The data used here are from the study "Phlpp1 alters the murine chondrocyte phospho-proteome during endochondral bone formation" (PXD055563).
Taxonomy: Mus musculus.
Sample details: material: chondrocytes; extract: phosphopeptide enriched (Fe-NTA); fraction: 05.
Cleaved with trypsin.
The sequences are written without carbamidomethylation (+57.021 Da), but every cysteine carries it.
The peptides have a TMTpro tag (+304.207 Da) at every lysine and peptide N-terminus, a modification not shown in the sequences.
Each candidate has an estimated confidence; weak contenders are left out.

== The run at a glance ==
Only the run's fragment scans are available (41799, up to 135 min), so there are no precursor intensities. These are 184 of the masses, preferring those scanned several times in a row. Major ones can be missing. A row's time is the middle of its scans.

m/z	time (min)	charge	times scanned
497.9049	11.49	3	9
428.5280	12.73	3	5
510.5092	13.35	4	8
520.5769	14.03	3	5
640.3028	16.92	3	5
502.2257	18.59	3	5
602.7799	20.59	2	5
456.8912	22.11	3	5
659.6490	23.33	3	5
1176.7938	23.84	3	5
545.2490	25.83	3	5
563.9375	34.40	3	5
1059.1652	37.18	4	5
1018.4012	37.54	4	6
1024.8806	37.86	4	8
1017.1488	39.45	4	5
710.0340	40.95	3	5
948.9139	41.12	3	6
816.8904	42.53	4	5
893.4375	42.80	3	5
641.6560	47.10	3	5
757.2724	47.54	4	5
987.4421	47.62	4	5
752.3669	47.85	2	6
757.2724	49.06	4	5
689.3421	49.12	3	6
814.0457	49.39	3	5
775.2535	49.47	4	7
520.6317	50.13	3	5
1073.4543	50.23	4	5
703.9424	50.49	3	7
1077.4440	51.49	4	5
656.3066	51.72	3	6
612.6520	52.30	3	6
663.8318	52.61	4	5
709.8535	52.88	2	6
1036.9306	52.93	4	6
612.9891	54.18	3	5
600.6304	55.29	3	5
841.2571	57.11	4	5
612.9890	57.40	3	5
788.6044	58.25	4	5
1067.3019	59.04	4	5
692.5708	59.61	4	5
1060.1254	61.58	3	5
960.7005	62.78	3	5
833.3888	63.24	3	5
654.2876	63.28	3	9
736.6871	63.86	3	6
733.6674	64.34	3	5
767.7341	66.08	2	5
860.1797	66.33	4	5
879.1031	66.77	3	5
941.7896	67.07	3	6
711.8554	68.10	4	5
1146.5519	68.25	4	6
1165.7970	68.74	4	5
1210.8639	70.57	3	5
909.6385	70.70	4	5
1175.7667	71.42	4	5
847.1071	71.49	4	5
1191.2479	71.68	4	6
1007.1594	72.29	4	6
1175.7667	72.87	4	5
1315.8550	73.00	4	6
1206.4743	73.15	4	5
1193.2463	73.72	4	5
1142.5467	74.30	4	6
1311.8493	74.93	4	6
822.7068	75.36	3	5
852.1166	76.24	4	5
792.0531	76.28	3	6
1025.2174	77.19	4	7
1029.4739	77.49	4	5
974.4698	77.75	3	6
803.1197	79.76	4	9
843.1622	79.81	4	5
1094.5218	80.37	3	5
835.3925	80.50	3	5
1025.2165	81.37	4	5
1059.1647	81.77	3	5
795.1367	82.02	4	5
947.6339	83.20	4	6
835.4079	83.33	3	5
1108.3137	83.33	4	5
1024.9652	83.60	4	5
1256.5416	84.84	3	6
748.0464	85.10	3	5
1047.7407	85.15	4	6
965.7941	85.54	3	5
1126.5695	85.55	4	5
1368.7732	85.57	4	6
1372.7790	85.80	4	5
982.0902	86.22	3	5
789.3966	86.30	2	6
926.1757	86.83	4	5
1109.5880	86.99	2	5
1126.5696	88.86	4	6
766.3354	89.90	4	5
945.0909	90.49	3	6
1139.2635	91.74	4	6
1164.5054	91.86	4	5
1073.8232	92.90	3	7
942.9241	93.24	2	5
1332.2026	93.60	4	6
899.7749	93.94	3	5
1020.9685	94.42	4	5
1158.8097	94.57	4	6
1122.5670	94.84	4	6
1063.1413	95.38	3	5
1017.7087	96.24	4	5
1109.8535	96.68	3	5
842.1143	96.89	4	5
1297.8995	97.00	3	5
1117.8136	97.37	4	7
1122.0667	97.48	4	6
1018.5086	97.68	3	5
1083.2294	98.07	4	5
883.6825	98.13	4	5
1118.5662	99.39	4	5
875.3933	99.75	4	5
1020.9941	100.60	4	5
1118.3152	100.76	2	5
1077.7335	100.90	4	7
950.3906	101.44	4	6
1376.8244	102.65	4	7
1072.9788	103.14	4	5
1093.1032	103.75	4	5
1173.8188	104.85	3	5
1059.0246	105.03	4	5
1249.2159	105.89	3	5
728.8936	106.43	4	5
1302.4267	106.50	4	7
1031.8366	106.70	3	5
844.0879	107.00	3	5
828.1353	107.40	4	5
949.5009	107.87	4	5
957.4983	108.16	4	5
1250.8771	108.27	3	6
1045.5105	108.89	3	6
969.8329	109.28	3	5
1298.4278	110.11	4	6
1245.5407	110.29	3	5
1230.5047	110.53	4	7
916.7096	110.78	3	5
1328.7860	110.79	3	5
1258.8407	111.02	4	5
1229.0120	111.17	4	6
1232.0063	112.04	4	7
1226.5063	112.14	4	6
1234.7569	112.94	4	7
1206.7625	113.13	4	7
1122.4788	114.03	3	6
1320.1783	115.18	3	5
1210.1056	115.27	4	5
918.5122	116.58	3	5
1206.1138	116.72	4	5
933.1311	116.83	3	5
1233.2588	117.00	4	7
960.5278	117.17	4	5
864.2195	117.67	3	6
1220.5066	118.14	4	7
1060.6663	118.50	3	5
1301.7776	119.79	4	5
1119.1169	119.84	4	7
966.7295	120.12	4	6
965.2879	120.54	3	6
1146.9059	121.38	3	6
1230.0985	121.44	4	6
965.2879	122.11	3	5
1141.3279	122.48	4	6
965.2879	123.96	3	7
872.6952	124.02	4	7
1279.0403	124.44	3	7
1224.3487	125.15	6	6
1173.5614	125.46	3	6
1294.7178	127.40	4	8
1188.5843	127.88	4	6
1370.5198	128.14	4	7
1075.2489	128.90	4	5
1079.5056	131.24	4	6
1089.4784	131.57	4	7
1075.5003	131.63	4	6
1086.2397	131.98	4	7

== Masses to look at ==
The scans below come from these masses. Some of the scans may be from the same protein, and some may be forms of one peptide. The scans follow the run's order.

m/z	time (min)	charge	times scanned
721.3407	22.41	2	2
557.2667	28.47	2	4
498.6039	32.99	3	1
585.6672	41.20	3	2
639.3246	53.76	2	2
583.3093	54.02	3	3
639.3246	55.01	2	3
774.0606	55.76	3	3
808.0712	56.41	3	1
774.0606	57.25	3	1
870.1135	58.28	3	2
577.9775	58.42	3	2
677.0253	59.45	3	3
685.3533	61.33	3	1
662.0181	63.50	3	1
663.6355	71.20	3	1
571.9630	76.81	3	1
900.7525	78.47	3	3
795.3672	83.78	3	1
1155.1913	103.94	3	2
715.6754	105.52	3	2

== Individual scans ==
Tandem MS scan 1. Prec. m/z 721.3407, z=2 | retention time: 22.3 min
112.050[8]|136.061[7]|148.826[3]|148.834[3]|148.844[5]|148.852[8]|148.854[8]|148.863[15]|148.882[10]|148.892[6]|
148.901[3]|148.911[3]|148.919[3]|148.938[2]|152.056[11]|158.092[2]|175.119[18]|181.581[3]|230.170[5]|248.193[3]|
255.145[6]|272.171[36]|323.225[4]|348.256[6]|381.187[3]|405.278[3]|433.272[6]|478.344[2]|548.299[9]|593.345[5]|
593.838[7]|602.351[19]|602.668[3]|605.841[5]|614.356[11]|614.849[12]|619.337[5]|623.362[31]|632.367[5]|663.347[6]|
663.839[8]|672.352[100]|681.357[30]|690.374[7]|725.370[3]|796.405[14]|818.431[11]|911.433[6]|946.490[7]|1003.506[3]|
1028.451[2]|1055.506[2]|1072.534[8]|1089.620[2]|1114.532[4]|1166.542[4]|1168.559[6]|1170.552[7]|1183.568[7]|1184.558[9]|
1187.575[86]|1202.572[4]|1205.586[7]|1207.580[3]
Candidates, best first: {"QDAAQQGS[Phospho]PR": 0.99}
From: Treslin (Ticrr, Q8BQ33)
Fragment matches: 158.092 is y1-NH3, 175.119 is y1, 255.145 is y2-NH3, 272.171 is y2, 405.278 is a1, 433.272 is b1, 548.299 is b2, 619.337 is b3, 672.352 is precursor-H3PO4++, 690.374 is b4, 725.370 is y7-H3PO4, 796.405 is y8-H3PO4, 818.431 is b5, 911.433 is y9-H3PO4, 946.490 is b6, 1003.506 is b7, 1072.534 is b8-H3PO4

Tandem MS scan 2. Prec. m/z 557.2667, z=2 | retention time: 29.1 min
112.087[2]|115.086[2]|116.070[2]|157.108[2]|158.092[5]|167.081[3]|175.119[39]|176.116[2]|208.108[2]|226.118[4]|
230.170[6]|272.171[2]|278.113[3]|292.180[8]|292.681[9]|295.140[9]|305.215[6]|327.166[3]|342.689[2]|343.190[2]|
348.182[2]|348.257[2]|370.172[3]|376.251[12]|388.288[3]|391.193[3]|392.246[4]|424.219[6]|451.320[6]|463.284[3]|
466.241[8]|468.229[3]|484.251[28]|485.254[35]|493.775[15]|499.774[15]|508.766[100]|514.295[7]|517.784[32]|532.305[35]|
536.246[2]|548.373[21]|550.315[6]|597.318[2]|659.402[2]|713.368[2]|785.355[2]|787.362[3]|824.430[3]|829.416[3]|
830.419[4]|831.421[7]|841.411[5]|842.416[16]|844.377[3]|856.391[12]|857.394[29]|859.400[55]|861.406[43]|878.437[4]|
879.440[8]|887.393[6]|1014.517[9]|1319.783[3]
Candidates, best first: {"ASS[Phospho]PPDR": 0.99}
From: Arginine and glutamate-rich protein 1 (Arglu1, Q3UL36)
Fragment matches: 112.087 is imm. R-NH3, 157.108 is y1-H2O, 158.092 is y1-NH3, 175.119 is y1, 305.215 is intact tag, 348.257 is a1, 370.172 is y3-NH3, 376.251 is b1, 463.284 is b2, 466.241 is y4-H2O, 484.251 is y4, 532.305 is b3-H3PO4

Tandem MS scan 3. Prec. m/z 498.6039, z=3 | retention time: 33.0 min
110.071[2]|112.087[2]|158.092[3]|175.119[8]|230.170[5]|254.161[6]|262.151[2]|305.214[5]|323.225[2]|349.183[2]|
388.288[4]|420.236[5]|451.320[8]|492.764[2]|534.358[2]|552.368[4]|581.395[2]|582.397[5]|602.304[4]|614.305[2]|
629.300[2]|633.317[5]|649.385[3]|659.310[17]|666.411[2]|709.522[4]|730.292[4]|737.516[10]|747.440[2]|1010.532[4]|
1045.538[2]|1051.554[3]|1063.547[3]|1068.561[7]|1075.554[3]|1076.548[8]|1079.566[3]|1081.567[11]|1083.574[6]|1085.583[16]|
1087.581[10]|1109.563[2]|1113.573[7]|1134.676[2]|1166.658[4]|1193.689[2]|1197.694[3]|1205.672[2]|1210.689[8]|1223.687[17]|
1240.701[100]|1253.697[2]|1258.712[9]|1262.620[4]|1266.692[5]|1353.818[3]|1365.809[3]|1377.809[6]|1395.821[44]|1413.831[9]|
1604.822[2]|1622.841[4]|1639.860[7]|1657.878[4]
Candidates, best first: {"KPSGS[Phospho]SSR": 0.45, "KPS[Phospho]GSSSR": 0.40}
From: Heterochromatin protein 1-binding protein 3 (Hp1bp3, Q3TEA8)
Fragment matches (best match): 112.087 is imm. R-NH3, 158.092 is y1-NH3, 175.119 is y1, 262.151 is y2, 305.214 is intact tag, 349.183 is y3, 659.310 is y7-H3PO4, 709.522 is a1, 737.516 is b1, 1134.676 is b6-H3PO4

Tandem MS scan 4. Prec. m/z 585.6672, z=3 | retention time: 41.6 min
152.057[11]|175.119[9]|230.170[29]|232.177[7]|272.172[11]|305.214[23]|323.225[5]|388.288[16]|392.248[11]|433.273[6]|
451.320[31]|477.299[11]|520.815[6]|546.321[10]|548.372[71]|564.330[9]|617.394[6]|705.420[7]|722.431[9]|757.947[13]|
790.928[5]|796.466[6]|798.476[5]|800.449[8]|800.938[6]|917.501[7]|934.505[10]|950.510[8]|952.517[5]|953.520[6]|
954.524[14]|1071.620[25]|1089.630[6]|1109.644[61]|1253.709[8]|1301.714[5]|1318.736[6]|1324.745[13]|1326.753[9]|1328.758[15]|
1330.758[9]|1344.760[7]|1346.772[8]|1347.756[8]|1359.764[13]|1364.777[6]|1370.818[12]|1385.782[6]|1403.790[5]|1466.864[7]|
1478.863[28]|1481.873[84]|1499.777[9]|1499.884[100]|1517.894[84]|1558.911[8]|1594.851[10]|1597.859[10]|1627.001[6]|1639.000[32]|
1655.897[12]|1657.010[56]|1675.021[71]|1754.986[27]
Candidates, best first: {"SKESS[Phospho]PK": 0.98}
From: Methyl-CpG-binding protein 2 (Mecp2, Q9Z2D6)
Fragment matches: 305.214 is intact tag, 392.248 is b1, 451.320 is y1, 477.299 is b3++, 520.815 is b4++, 548.372 is y2, 617.394 is y3-H3PO4, 1109.644 is b5-H3PO4, 1754.986 is precursor

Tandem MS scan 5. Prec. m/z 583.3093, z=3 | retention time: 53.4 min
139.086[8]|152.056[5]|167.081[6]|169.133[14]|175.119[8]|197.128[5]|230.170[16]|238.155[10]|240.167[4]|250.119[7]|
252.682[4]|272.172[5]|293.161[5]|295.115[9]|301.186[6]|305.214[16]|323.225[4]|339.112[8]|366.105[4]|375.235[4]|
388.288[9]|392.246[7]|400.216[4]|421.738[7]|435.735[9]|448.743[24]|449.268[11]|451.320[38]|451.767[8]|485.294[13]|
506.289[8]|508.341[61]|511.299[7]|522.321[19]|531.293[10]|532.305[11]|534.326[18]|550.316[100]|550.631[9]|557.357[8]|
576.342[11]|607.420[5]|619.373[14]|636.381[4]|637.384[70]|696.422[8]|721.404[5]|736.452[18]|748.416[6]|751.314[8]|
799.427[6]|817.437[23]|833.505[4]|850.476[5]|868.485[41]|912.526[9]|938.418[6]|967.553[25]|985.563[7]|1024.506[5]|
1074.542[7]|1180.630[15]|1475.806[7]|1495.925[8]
Candidates, best first: {"SGTPTS[Phospho]PVEGK": 0.99}
From: Ribosomal RNA processing protein 1 homolog B (Rrp1b, Q91YK2)
Fragment matches: 169.133 is internal-PV-CO, 197.128 is internal-PV, 305.214 is intact tag, 366.105 is internal-PTS[Phospho], 392.246 is b1, 449.268 is b2, 451.320 is y1, 451.767 is y6-H3PO4++, 508.341 is y2, 522.321 is a3, 532.305 is b3-H2O, 550.316 is b3, 619.373 is y3-H2O, 637.384 is y3, 736.452 is y4, 748.416 is b5, 817.437 is b6-H3PO4, 833.505 is y5

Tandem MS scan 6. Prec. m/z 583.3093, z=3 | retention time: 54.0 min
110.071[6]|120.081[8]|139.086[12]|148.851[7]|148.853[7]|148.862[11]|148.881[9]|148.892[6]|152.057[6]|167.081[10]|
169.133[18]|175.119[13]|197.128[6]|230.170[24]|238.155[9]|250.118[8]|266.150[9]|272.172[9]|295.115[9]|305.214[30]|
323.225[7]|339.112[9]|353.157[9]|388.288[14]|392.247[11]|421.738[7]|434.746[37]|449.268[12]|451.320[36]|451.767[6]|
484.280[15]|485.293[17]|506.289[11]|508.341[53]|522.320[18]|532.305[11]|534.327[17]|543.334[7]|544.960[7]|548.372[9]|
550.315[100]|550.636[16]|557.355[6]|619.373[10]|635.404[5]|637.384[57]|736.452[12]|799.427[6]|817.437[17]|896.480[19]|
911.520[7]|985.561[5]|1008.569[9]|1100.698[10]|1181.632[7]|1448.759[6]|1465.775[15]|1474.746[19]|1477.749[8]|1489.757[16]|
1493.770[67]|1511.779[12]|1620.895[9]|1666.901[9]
The same precursor as scan 5. The peaks in common include that scan's b1, b2, b3, y1, y2, y3 and y4.
Candidates, best first: {"SGTPTS[Phospho]PVEGK": 0.95}
From: Ribosomal RNA processing protein 1 homolog B (Rrp1b, Q91YK2)
Fragment matches: 305.214 is intact tag, 392.247 is b1, 449.268 is b2, 451.320 is y1, 451.767 is y6-H3PO4++, 508.341 is y2, 522.320 is a3, 532.305 is b3-H2O, 550.315 is b3, 619.373 is y3-H2O, 637.384 is y3, 736.452 is y4, 817.437 is b6-H3PO4

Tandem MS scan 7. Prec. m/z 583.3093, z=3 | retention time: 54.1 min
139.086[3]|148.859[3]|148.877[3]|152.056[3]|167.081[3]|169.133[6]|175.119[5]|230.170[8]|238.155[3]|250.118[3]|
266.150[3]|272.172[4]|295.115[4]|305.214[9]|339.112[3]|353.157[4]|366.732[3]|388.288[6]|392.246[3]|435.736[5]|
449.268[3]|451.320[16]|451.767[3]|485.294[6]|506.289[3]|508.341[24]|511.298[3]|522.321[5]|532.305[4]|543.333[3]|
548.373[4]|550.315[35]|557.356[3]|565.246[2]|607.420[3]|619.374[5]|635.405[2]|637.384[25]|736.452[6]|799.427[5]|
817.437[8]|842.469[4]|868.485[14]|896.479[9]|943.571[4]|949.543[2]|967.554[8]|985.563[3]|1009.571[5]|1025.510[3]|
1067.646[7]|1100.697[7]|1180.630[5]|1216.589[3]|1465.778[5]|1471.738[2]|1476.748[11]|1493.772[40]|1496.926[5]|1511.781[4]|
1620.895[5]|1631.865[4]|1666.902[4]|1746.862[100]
The same precursor as scan 5. The peaks in common include scan 5's b1, b2, b3, y1, y2, y3 and y4.
Candidates, best first: {"SGTPTS[Phospho]PVEGK": 0.95}
From: Ribosomal RNA processing protein 1 homolog B (Rrp1b, Q91YK2)
Fragment matches: 305.214 is intact tag, 392.246 is b1, 449.268 is b2, 451.320 is y1, 451.767 is y6-H3PO4++, 508.341 is y2, 522.321 is a3, 532.305 is b3-H2O, 550.315 is b3, 619.374 is y3-H2O, 637.384 is y3, 736.452 is y4, 817.437 is b6-H3PO4

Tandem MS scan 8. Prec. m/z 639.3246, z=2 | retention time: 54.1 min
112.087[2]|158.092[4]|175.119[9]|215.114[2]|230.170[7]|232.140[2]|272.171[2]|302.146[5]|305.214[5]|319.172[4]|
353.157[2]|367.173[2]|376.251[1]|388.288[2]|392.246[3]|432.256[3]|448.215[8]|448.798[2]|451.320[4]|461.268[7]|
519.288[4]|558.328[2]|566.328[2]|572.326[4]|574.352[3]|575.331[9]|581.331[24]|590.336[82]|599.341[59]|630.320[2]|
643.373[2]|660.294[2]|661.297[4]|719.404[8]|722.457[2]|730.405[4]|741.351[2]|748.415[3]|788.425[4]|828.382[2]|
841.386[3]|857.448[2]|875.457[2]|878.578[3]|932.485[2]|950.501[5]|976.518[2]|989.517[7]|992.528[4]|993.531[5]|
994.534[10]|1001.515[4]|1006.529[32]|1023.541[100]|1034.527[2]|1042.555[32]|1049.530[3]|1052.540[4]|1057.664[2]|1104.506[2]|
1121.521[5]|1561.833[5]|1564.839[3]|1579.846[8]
Candidates, best first: {"SS[Phospho]ISSISGR": 0.98}
From: Pleckstrin homology-like domain family B member 2 (Phldb2, Q8K1N2)
Fragment matches: 112.087 is imm. R-NH3, 158.092 is y1-NH3, 175.119 is y1, 215.114 is y2-NH3, 232.140 is y2, 302.146 is y3-NH3, 305.214 is intact tag, 319.172 is y3, 392.246 is b1, 432.256 is y4, 461.268 is b2-H3PO4, 519.288 is y5, 574.352 is b3-H3PO4, 590.336 is precursor-H3PO4++, 630.320 is precursor-H2O++, 719.404 is y7, 741.351 is b4-H2O, 748.415 is b5-H3PO4, 788.425 is y8-H3PO4, 828.382 is b5-H2O

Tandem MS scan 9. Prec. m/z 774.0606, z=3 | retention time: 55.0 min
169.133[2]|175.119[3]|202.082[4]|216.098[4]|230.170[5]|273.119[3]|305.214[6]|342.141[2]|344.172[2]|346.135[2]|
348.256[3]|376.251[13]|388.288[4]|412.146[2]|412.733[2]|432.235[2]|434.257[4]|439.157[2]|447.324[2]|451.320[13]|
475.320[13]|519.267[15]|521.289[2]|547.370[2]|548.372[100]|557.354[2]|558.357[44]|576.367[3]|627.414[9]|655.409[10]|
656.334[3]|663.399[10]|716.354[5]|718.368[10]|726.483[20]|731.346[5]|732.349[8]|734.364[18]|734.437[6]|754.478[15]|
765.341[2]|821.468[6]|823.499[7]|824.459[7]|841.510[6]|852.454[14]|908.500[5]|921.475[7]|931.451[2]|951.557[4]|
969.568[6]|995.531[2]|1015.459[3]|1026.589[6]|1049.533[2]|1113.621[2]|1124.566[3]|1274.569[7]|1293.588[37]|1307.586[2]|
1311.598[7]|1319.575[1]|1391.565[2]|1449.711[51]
Candidates, best first: {"AVT[Phospho]PVSQGSNSSSADPK": 0.99}
From: B-cell CLL/lymphoma 9 protein (Bcl9, Q9D219)
Fragment matches: 202.082 is internal-SN, 216.098 is internal-SQ, 273.119 is internal-SQG, 305.214 is intact tag, 346.135 is internal-GSNS, 348.256 is a1, 376.251 is b1, 447.324 is a2, 451.320 is y1, 475.320 is b2, 548.372 is y2, 558.357 is b3-H3PO4, 655.409 is b4-H3PO4, 656.334 is b3, 663.399 is y3, 734.437 is y4, 754.478 is b5-H3PO4, 821.468 is y5, 824.459 is a5, 841.510 is b6-H3PO4, 852.454 is b5, 908.500 is y6, 921.475 is b6-H2O, 969.568 is b7-H3PO4, 995.531 is y7, 1026.589 is b8-H3PO4, 1049.533 is b7-H2O, 1113.621 is b9-H3PO4, 1124.566 is b8

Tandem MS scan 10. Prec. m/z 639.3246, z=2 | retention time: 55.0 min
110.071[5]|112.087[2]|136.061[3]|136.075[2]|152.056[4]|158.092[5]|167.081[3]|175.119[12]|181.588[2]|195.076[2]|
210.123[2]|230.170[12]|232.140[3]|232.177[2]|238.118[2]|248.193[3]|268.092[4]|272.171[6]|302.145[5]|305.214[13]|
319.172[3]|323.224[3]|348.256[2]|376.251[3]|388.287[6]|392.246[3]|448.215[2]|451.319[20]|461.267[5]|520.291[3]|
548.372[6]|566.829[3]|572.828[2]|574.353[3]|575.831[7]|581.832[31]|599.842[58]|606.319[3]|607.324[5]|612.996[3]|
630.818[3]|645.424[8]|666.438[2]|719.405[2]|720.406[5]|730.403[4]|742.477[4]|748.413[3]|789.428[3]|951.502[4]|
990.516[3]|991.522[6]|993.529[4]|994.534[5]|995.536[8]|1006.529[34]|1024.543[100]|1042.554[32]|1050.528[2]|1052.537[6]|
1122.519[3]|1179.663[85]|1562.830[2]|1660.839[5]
Same precursor as scan 8. Recurring here: scan 8's b1, y1, y2, y3 and y7.
Candidates, best first: {"SS[Phospho]ISSISGR": 0.85}
From: Pleckstrin homology-like domain family B member 2 (Phldb2, Q8K1N2)
Fragment matches: 112.087 is imm. R-NH3, 158.092 is y1-NH3, 175.119 is y1, 232.140 is y2, 302.145 is y3-NH3, 305.214 is intact tag, 319.172 is y3, 392.246 is b1, 461.267 is b2-H3PO4, 574.353 is b3-H3PO4, 606.319 is y6, 719.405 is y7, 748.413 is b5-H3PO4

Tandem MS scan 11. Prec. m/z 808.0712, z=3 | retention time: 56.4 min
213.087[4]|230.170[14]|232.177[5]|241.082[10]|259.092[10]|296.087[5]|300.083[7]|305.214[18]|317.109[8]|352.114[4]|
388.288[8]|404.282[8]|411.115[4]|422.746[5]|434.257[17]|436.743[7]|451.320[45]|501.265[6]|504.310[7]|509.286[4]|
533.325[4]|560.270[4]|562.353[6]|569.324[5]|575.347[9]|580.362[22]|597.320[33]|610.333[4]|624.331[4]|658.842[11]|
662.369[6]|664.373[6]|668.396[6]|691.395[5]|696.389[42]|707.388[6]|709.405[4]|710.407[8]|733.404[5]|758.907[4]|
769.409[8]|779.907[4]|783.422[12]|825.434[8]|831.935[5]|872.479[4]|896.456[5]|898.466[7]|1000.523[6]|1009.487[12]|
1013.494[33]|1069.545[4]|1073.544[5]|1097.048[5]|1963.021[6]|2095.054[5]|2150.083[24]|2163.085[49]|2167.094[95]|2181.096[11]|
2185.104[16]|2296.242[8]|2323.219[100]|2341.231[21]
Candidates, best first: {"VEEAQRTES[Phospho]IEKEGE": 0.85}
From: High mobility group nucleosome-binding domain-containing protein 3 (Hmgn3, Q9DCB1)
Fragment matches: 305.214 is intact tag, 404.282 is b1, 509.286 is b6++, 533.325 is b2, 624.331 is b8++, 658.842 is b9-H3PO4++, 662.369 is b3, 733.404 is b4, 779.907 is b11-H3PO4++, 831.935 is y12-H3PO4++, 896.456 is y13-H3PO4++

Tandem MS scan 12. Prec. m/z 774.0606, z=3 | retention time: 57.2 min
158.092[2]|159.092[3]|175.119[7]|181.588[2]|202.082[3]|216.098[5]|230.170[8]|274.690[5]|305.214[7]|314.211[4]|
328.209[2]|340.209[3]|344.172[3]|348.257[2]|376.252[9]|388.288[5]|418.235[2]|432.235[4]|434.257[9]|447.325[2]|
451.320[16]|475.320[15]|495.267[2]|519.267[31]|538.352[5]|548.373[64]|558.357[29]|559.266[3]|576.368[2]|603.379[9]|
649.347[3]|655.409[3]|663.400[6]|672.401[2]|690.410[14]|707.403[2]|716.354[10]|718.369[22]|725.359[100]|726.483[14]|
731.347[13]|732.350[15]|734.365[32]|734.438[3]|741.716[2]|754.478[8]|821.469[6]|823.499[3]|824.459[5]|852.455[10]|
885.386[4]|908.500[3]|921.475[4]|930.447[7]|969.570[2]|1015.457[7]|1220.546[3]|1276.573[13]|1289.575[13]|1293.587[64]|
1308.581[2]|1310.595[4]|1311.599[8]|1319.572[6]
The same precursor as scan 9, but 2 min later. Shared peaks include scan 9's b2, b5, y1, y2, y3, y4, y5 and y6.
Candidates, best first: {"AVT[Phospho]PVSQGSNSSSADPK": 0.99}
From: B-cell CLL/lymphoma 9 protein (Bcl9, Q9D219)
Fragment matches: 274.690 is y2++, 305.214 is intact tag, 348.257 is a1, 376.252 is b1, 447.325 is a2, 451.320 is y1, 475.320 is b2, 548.373 is y2, 558.357 is b3-H3PO4, 655.409 is b4-H3PO4, 663.400 is y3, 734.438 is y4, 754.478 is b5-H3PO4, 821.469 is y5, 824.459 is a5, 852.455 is b5, 908.500 is y6, 921.475 is b6-H2O, 969.570 is b7-H3PO4

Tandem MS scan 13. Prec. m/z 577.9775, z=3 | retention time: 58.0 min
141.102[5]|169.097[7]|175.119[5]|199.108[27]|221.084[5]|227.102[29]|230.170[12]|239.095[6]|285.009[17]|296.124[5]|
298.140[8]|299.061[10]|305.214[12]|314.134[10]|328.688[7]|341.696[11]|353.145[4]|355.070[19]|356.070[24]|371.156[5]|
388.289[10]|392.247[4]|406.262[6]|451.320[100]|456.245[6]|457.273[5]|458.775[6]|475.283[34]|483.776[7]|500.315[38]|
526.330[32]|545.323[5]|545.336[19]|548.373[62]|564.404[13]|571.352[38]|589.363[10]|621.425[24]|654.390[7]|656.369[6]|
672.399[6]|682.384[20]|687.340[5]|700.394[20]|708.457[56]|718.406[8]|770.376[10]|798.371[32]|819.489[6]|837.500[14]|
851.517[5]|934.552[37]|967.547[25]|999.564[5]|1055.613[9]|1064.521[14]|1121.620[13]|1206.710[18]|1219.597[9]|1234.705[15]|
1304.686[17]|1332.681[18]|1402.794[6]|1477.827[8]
Candidates, best first: {"TS[Phospho]PQPESGIK": 0.99}
From: RILP-like protein 1 (Rilpl1, Q9JJC6)
Fragment matches: 296.124 is internal-PES-H2O, 305.214 is intact tag, 314.134 is internal-PES, 371.156 is internal-PESG, 406.262 is b1, 451.320 is y1, 458.775 is y6-H2O++, 475.283 is b2-H3PO4, 545.323 is precursor-H3PO4+++, 564.404 is y2, 621.425 is y3, 700.394 is b4-H3PO4, 708.457 is y4, 770.376 is a4, 798.371 is b4, 819.489 is y5-H2O, 837.500 is y5, 934.552 is y6

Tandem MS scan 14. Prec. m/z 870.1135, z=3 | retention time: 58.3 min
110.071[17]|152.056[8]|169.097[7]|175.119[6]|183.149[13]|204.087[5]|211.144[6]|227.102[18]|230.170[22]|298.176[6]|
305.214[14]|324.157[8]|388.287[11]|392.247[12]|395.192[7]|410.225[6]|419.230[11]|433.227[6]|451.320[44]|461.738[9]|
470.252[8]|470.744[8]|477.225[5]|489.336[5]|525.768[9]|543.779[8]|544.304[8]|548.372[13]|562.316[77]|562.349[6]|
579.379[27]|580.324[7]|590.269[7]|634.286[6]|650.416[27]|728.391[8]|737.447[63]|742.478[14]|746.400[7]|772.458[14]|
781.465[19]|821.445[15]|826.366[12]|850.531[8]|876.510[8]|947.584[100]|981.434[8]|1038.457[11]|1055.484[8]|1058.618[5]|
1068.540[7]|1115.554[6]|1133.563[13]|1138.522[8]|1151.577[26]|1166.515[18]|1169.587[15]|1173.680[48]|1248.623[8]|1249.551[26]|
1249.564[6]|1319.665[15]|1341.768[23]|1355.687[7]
Candidates, best first: {"SST[Phospho]PSHGQTPAPEPISAQK": 0.45, "SSTPS[Phospho]HGQTPAPEPISAQK": 0.40, "SS[Phospho]TPSHGQTPAPEPISAQK": 0.10}
From: B-cell CLL/lymphoma 9 protein (Bcl9, Q9D219)
Fragment matches (best match): 110.071 is imm. H, 169.097 is internal-PA, 183.149 is internal-PI-CO, 211.144 is internal-PI, 227.102 is internal-PE, 298.176 is internal-PIS, 305.214 is intact tag, 324.157 is internal-PEP, 392.247 is b1, 395.192 is internal-PAPE, 451.320 is y1, 470.744 is b7-H3PO4++, 562.316 is b3-H3PO4, 562.349 is y2-NH3, 579.379 is y2, 634.286 is b9++, 650.416 is y3, 737.447 is y4, 746.400 is b5-H3PO4, 826.366 is b5-H2O, 850.531 is y5, 947.584 is y6, 981.434 is b6, 1038.457 is b7, 1058.618 is y7-H2O, 1068.540 is b8-H3PO4, 1138.522 is a8, 1166.515 is b8, 1169.587 is b9-H3PO4, 1173.680 is y8, 1249.551 is b9-H2O, 1341.768 is y10

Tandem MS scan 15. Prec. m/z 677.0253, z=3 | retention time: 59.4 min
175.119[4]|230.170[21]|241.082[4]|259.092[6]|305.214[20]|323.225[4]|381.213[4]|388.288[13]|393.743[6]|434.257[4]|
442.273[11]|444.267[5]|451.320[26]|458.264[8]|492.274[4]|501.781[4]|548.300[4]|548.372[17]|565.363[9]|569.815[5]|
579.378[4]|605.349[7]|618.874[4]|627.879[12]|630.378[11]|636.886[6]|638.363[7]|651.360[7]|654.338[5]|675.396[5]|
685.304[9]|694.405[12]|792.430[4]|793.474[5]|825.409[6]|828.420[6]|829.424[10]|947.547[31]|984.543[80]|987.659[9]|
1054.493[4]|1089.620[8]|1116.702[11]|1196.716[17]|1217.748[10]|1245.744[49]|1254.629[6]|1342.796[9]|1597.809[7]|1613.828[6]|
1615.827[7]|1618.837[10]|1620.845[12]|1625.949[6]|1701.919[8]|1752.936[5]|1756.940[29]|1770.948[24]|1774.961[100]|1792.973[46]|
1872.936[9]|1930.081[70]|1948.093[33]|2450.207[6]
Candidates, best first: {"PLDRES[Phospho]PGVENK": 0.99}
From: B-cell CLL/lymphoma 9 protein (Bcl9, Q9D219)
Fragment matches: 305.214 is intact tag, 393.743 is b4++, 451.320 is y1, 458.264 is b5++, 565.363 is y2, 569.815 is b8-H3PO4++, 630.378 is b3, 651.360 is y9-H3PO4++, 694.405 is y3, 793.474 is y4, 947.547 is y6, 984.543 is b6-H3PO4

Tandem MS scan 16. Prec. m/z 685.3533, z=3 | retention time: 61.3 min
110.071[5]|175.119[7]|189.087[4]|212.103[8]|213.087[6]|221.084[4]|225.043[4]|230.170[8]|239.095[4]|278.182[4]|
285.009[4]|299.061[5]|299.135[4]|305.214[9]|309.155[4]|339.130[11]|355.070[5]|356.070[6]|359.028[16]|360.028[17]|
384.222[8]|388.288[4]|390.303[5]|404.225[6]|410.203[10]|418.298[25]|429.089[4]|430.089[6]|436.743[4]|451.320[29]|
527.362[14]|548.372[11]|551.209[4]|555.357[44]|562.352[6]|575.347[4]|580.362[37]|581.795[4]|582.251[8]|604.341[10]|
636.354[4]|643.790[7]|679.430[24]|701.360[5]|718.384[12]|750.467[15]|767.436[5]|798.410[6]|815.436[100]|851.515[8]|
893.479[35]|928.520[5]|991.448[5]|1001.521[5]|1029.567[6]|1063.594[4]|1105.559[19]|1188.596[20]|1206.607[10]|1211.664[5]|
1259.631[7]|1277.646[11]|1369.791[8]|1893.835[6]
Candidates, best first: {"LHPDGS[Phospho]PDTAVEK": 0.99}
From: Treslin (Ticrr, Q8BQ33)
Fragment matches: 110.071 is imm. H, 213.087 is internal-PD, 278.182 is b2++, 305.214 is intact tag, 384.222 is b4++, 390.303 is a1, 418.298 is b1, 451.320 is y1, 527.362 is a2, 555.357 is b2, 562.352 is y2-H2O, 580.362 is y2, 643.790 is b9-H2O++, 679.430 is y3, 701.360 is y11-H3PO4++, 750.467 is y4, 767.436 is b4, 851.515 is y5, 893.479 is b6-H3PO4, 991.448 is b6, 1063.594 is y7, 1105.559 is b8-H3PO4, 1206.607 is b9-H3PO4, 1277.646 is b10-H3PO4

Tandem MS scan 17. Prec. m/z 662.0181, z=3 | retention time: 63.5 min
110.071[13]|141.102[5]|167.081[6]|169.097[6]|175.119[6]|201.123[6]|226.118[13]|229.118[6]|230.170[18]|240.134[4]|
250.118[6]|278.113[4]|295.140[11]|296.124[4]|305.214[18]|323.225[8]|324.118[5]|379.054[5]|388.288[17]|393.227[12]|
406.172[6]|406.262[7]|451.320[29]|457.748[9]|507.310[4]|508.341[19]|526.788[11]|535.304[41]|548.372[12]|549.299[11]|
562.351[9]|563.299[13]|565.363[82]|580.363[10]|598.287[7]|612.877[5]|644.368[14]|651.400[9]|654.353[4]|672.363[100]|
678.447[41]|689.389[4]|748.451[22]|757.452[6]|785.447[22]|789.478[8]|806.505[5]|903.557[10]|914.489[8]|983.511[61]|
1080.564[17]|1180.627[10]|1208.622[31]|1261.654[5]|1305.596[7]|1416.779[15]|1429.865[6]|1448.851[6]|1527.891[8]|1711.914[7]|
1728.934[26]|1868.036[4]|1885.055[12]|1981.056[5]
Candidates, best first: {"TEHLES[Phospho]PQLGGK": 0.99}
From: Homeobox protein Hox-C10 (Hoxc10, P31257)
Fragment matches: 110.071 is imm. H, 226.118 is internal-PQ, 305.214 is intact tag, 393.227 is b4++, 406.262 is b1, 451.320 is y1, 457.748 is b5++, 507.310 is a2, 508.341 is y2, 535.304 is b2, 565.363 is y3, 644.368 is a3, 654.353 is b3-H2O, 672.363 is b3, 678.447 is y4, 757.452 is a4, 785.447 is b4, 789.478 is y5-NH3, 806.505 is y5, 903.557 is y6, 914.489 is b5, 983.511 is b6-H3PO4, 1080.564 is b7-H3PO4, 1208.622 is b8-H3PO4

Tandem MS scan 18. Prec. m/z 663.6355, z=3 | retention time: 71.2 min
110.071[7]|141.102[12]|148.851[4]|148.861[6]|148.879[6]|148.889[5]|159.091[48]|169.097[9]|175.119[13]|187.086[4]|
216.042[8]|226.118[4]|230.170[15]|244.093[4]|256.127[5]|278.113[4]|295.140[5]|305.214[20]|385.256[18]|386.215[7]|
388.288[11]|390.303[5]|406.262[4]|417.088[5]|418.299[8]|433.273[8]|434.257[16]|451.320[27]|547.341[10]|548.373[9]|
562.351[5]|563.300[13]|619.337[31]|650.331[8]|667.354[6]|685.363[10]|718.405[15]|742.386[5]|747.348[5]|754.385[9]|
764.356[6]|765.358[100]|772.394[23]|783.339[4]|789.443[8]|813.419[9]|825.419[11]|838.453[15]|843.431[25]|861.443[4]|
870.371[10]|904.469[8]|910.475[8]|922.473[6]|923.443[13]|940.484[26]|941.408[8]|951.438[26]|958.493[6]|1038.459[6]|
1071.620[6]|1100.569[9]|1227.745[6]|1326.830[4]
Candidates, best first: {"EESDWPASGSSS[Phospho]PLR": 0.70, "EESDWPASGSS[Phospho]SPLR": 0.15, "EESDWPASGS[Phospho]SSPLR": 0.10}
From: PHD finger protein 23 (Phf23, Q8BSN5)
Fragment matches (best match): 141.102 is internal-PA-CO, 159.091 is imm. W, 169.097 is internal-PA, 175.119 is y1, 256.127 is internal-PAS, 305.214 is intact tag, 385.256 is y3, 406.262 is a1, 434.257 is b1, 563.300 is b2, 650.331 is b3, 685.363 is y7-H3PO4, 747.348 is b4-H2O, 765.358 is b4, 772.394 is y8-H3PO4, 783.339 is y7, 843.431 is y9-H3PO4, 870.371 is y8, 923.443 is a5, 940.484 is y10-H3PO4, 941.408 is y9, 951.438 is b5, 1038.459 is y10

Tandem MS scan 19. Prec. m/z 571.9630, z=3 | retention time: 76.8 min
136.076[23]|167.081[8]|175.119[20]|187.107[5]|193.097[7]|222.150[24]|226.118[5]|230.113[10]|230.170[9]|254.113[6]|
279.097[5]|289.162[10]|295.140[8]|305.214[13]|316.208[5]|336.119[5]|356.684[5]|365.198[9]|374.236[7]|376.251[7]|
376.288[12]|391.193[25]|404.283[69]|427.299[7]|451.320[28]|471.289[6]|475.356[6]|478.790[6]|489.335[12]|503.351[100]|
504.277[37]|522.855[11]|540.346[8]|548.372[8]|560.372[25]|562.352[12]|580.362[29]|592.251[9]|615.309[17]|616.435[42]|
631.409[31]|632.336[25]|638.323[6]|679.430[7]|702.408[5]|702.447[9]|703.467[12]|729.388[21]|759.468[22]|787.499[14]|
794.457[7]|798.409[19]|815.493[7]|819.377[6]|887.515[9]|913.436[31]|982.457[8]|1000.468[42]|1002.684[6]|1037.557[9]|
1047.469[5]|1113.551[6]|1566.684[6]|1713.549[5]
Candidates, best first: {"VVLSDS[Phospho]PQLSER": 0.99}
From: HAUS augmin-like complex, subunit 6 (Haus6, Q6NV99)
Fragment matches: 175.119 is y1, 226.118 is internal-PQ, 305.214 is intact tag, 356.684 is y6-NH3++, 365.198 is y6++, 376.288 is a1, 391.193 is y3, 404.283 is b1, 475.356 is a2, 503.351 is b2, 504.277 is y4, 615.309 is y5-NH3, 616.435 is b3, 632.336 is y5, 703.467 is b4, 729.388 is y6, 798.409 is y7-H3PO4, 887.515 is b6-H3PO4, 913.436 is y8-H3PO4, 1000.468 is y9-H3PO4, 1113.551 is y10-H3PO4
Probably mixed in: ALAAAGYDVEK/3 at m/z 572.67, with 451.320 is y1, 489.335 is b2, 560.372 is b3, 580.362 is y2, 631.409 is b4, 679.430 is y3, 702.447 is b5, 759.468 is b6, 794.457 is y4, 1037.557 is b8

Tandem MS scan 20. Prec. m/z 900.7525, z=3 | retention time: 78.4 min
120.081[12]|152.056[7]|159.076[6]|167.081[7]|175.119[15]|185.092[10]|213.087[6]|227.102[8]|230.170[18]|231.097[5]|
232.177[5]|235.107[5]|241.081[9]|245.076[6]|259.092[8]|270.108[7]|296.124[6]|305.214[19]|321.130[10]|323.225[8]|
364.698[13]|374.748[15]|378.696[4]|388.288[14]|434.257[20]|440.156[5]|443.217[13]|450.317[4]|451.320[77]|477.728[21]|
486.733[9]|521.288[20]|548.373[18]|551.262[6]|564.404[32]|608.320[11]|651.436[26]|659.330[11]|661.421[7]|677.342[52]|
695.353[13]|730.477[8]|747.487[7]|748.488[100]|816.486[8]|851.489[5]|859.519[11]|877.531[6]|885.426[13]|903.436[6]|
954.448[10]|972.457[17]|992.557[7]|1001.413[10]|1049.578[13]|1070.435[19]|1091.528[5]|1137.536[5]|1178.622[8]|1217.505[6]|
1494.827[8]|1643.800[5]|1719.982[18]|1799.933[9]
Candidates, best first: {"ESSS[Phospho]PESFGTEEGDEPSLK": 0.95}
From: E3 ubiquitin-protein ligase MGRN1 (Mgrn1, Q9D074)
Fragment matches: 120.081 is imm. F, 159.076 is internal-GT, 167.081 is internal-PS-H2O, 185.092 is internal-PS, 213.087 is internal-TE-H2O, 227.102 is internal-PE, 231.097 is internal-TE, 235.107 is internal-SF, 241.081 is internal-EE-H2O, 245.076 is internal-DE, 259.092 is internal-EE, 305.214 is intact tag, 374.748 is y4++, 434.257 is b1, 451.320 is y1, 521.288 is b2, 564.404 is y2, 608.320 is b3, 651.436 is y3, 677.342 is b4-H3PO4, 730.477 is y4-H2O, 748.488 is y4, 859.519 is y5-H2O, 877.531 is y5, 903.436 is b6-H3PO4, 992.557 is y6, 1001.413 is b6, 1049.578 is y7, 1070.435 is b7-H2O, 1137.536 is b8-H3PO4, 1178.622 is y8, 1217.505 is b8-H2O

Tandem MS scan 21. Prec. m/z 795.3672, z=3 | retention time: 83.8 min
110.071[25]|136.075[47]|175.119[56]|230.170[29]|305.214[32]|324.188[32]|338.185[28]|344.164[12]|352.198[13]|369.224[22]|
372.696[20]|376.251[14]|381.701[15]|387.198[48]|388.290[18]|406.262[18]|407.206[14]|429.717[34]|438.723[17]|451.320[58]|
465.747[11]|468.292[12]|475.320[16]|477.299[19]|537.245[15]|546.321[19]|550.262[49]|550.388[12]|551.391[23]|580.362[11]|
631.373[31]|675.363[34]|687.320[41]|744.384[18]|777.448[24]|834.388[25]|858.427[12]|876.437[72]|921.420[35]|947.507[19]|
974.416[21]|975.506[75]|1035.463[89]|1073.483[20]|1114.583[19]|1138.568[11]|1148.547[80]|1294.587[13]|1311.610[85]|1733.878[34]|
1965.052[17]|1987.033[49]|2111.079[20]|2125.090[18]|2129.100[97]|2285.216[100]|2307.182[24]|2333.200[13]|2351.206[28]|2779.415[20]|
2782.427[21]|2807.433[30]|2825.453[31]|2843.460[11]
Candidates, best first: {"TAS[Phospho]ESNVYLNSFHYPDR": 0.95}
From: Pleckstrin homology-like domain family B member 2 (Phldb2, Q8K1N2)
Fragment matches: 110.071 is imm. H, 136.075 is imm. Y, 175.119 is y1, 305.214 is intact tag, 344.164 is y5++, 387.198 is y3, 406.262 is b1, 477.299 is b2, 546.321 is b3-H3PO4, 550.262 is y4, 675.363 is b4-H3PO4, 687.320 is y5, 834.388 is y6, 876.437 is b6-H3PO4, 921.420 is y7, 974.416 is b6, 975.506 is b7-H3PO4, 1035.463 is y8, 1073.483 is b7, 1138.568 is b8-H3PO4, 1148.547 is y9, 1294.587 is y10-NH3, 1311.610 is y10

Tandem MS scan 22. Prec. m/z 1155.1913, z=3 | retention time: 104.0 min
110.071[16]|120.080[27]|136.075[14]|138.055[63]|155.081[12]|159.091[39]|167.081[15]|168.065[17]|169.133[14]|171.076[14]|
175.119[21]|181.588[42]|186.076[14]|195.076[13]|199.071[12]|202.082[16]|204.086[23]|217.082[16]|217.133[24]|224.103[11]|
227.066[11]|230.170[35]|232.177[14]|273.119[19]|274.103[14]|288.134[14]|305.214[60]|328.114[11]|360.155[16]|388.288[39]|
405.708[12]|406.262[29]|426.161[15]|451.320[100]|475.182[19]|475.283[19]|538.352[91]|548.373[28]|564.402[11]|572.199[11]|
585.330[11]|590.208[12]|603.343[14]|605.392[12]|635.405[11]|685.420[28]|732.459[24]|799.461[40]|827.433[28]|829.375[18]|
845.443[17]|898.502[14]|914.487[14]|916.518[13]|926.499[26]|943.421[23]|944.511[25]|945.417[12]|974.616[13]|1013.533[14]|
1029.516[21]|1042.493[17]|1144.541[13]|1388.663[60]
Candidates, best first: {"TS[Phospho]QQNVSNASEGSTWNPFDDDNFSK": 0.98}
From: AP2-associated protein kinase 1 (Aak1, Q3UHJ0)
Fragment matches: 120.080 is imm. F, 159.091 is imm. W, 199.071 is internal-SE-H2O, 202.082 is internal-SN, 217.082 is internal-SE, 273.119 is internal-SNA, 274.103 is internal-SEG, 288.134 is internal-TW, 305.214 is intact tag, 360.155 is internal-PFD, 406.262 is b1, 451.320 is y1, 475.182 is internal-PFDD, 475.283 is b2-H3PO4, 538.352 is y2, 590.208 is internal-PFDDD, 603.343 is b3-H3PO4, 685.420 is y3, 799.461 is y4, 829.375 is b4, 845.443 is b5-H3PO4, 914.487 is y5, 943.421 is b5, 944.511 is b6-H3PO4, 1029.516 is y6, 1042.493 is b6, 1144.541 is y7, 1388.663 is y9

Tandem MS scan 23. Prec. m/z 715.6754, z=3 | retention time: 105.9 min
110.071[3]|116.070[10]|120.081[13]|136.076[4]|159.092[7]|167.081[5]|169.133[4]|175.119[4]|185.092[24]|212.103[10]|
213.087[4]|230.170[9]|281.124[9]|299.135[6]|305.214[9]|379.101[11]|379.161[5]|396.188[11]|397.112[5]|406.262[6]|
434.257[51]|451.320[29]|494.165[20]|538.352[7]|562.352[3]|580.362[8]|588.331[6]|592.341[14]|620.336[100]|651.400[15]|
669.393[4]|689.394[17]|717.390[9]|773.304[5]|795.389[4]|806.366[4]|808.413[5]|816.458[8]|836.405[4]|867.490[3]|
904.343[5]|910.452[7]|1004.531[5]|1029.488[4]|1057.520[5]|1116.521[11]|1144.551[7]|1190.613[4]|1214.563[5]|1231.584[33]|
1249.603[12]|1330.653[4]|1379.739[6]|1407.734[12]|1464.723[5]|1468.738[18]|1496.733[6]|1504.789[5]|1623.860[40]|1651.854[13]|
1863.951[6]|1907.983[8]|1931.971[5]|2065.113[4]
Candidates, best first: {"EWPVSSFNRPFPNS[Phospho]P": 0.99}
From: Myb/SANT-like DNA-binding domain-containing protein 3 (Msantd3, Q9CR78)
Fragment matches: 116.070 is y1, 120.081 is imm. F, 159.092 is imm. W, 185.092 is y2-H3PO4, 212.103 is internal-PN, 299.135 is y3-H3PO4, 305.214 is intact tag, 379.101 is y3-H2O, 396.188 is y4-H3PO4, 397.112 is y3, 406.262 is a1, 434.257 is b1, 494.165 is y4, 592.341 is a2, 620.336 is b2, 689.394 is a3, 717.390 is b3, 816.458 is b4, 910.452 is y8-H3PO4, 1057.520 is y9-H3PO4, 1144.551 is y10-H3PO4, 1231.584 is y11-H3PO4, 1330.653 is y12-H3PO4, 1379.739 is a9, 1407.734 is b9, 1504.789 is b10, 1623.860 is a11, 1651.854 is b11, 1931.971 is b14-H3PO4

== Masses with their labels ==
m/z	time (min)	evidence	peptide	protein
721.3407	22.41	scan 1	QDAAQQGS[Phospho]PR	Ticrr
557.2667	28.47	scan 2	ASS[Phospho]PPDR	Arglu1
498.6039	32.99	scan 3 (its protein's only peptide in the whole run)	KPSGS[Phospho]SSR (site uncertain)	Hp1bp3 (rests on one peptide)
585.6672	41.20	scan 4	SKESS[Phospho]PK	Mecp2
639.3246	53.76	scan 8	SS[Phospho]ISSISGR	Phldb2
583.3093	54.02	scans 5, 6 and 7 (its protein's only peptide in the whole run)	SGTPTS[Phospho]PVEGK	Rrp1b (rests on one peptide)
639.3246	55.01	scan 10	SS[Phospho]ISSISGR	Phldb2
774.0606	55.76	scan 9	AVT[Phospho]PVSQGSNSSSADPK	Bcl9
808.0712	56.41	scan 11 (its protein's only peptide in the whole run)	VEEAQRTES[Phospho]IEKEGE	Hmgn3 (rests on one peptide)
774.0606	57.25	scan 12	AVT[Phospho]PVSQGSNSSSADPK	Bcl9
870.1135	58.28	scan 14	SST[Phospho]PSHGQTPAPEPISAQK (site uncertain)	Bcl9
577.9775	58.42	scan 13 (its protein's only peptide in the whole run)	TS[Phospho]PQPESGIK	Rilpl1 (rests on one peptide)
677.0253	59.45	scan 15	PLDRES[Phospho]PGVENK	Bcl9
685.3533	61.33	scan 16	LHPDGS[Phospho]PDTAVEK	Ticrr
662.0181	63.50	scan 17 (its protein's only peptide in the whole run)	TEHLES[Phospho]PQLGGK	Hoxc10 (rests on one peptide)
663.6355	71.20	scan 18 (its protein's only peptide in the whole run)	EESDWPASGSSS[Phospho]PLR (site uncertain)	Phf23 (rests on one peptide)
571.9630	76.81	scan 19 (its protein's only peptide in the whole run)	VVLSDS[Phospho]PQLSER	Haus6 (rests on one peptide)
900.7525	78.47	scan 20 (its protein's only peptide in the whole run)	ESSS[Phospho]PESFGTEEGDEPSLK	Mgrn1 (rests on one peptide)
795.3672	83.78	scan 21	TAS[Phospho]ESNVYLNSFHYPDR	Phldb2
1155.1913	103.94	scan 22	TS[Phospho]QQNVSNASEGSTWNPFDDDNFSK	Aak1
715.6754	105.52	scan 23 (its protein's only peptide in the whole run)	EWPVSSFNRPFPNS[Phospho]P	Msantd3 (rests on one peptide)

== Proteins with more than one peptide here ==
- Scans 1 and 16: 2 peptides of Treslin (Ticrr, Q8BQ33). These scans cover residues 594-606 and 1524-1533 of its 1889 residues.
- Scans 8, 10 and 21: 2 peptides of Pleckstrin homology-like domain family B member 2 (Phldb2, Q8K1N2). These scans cover residues 410-418 and 974-990 of its 1249 residues.
- Scans 9, 12, 14 and 15: 3 peptides of B-cell CLL/lymphoma 9 protein (Bcl9, Q9D219). These scans cover residues 153-171, 273-284 and 313-329 of its 1425 residues.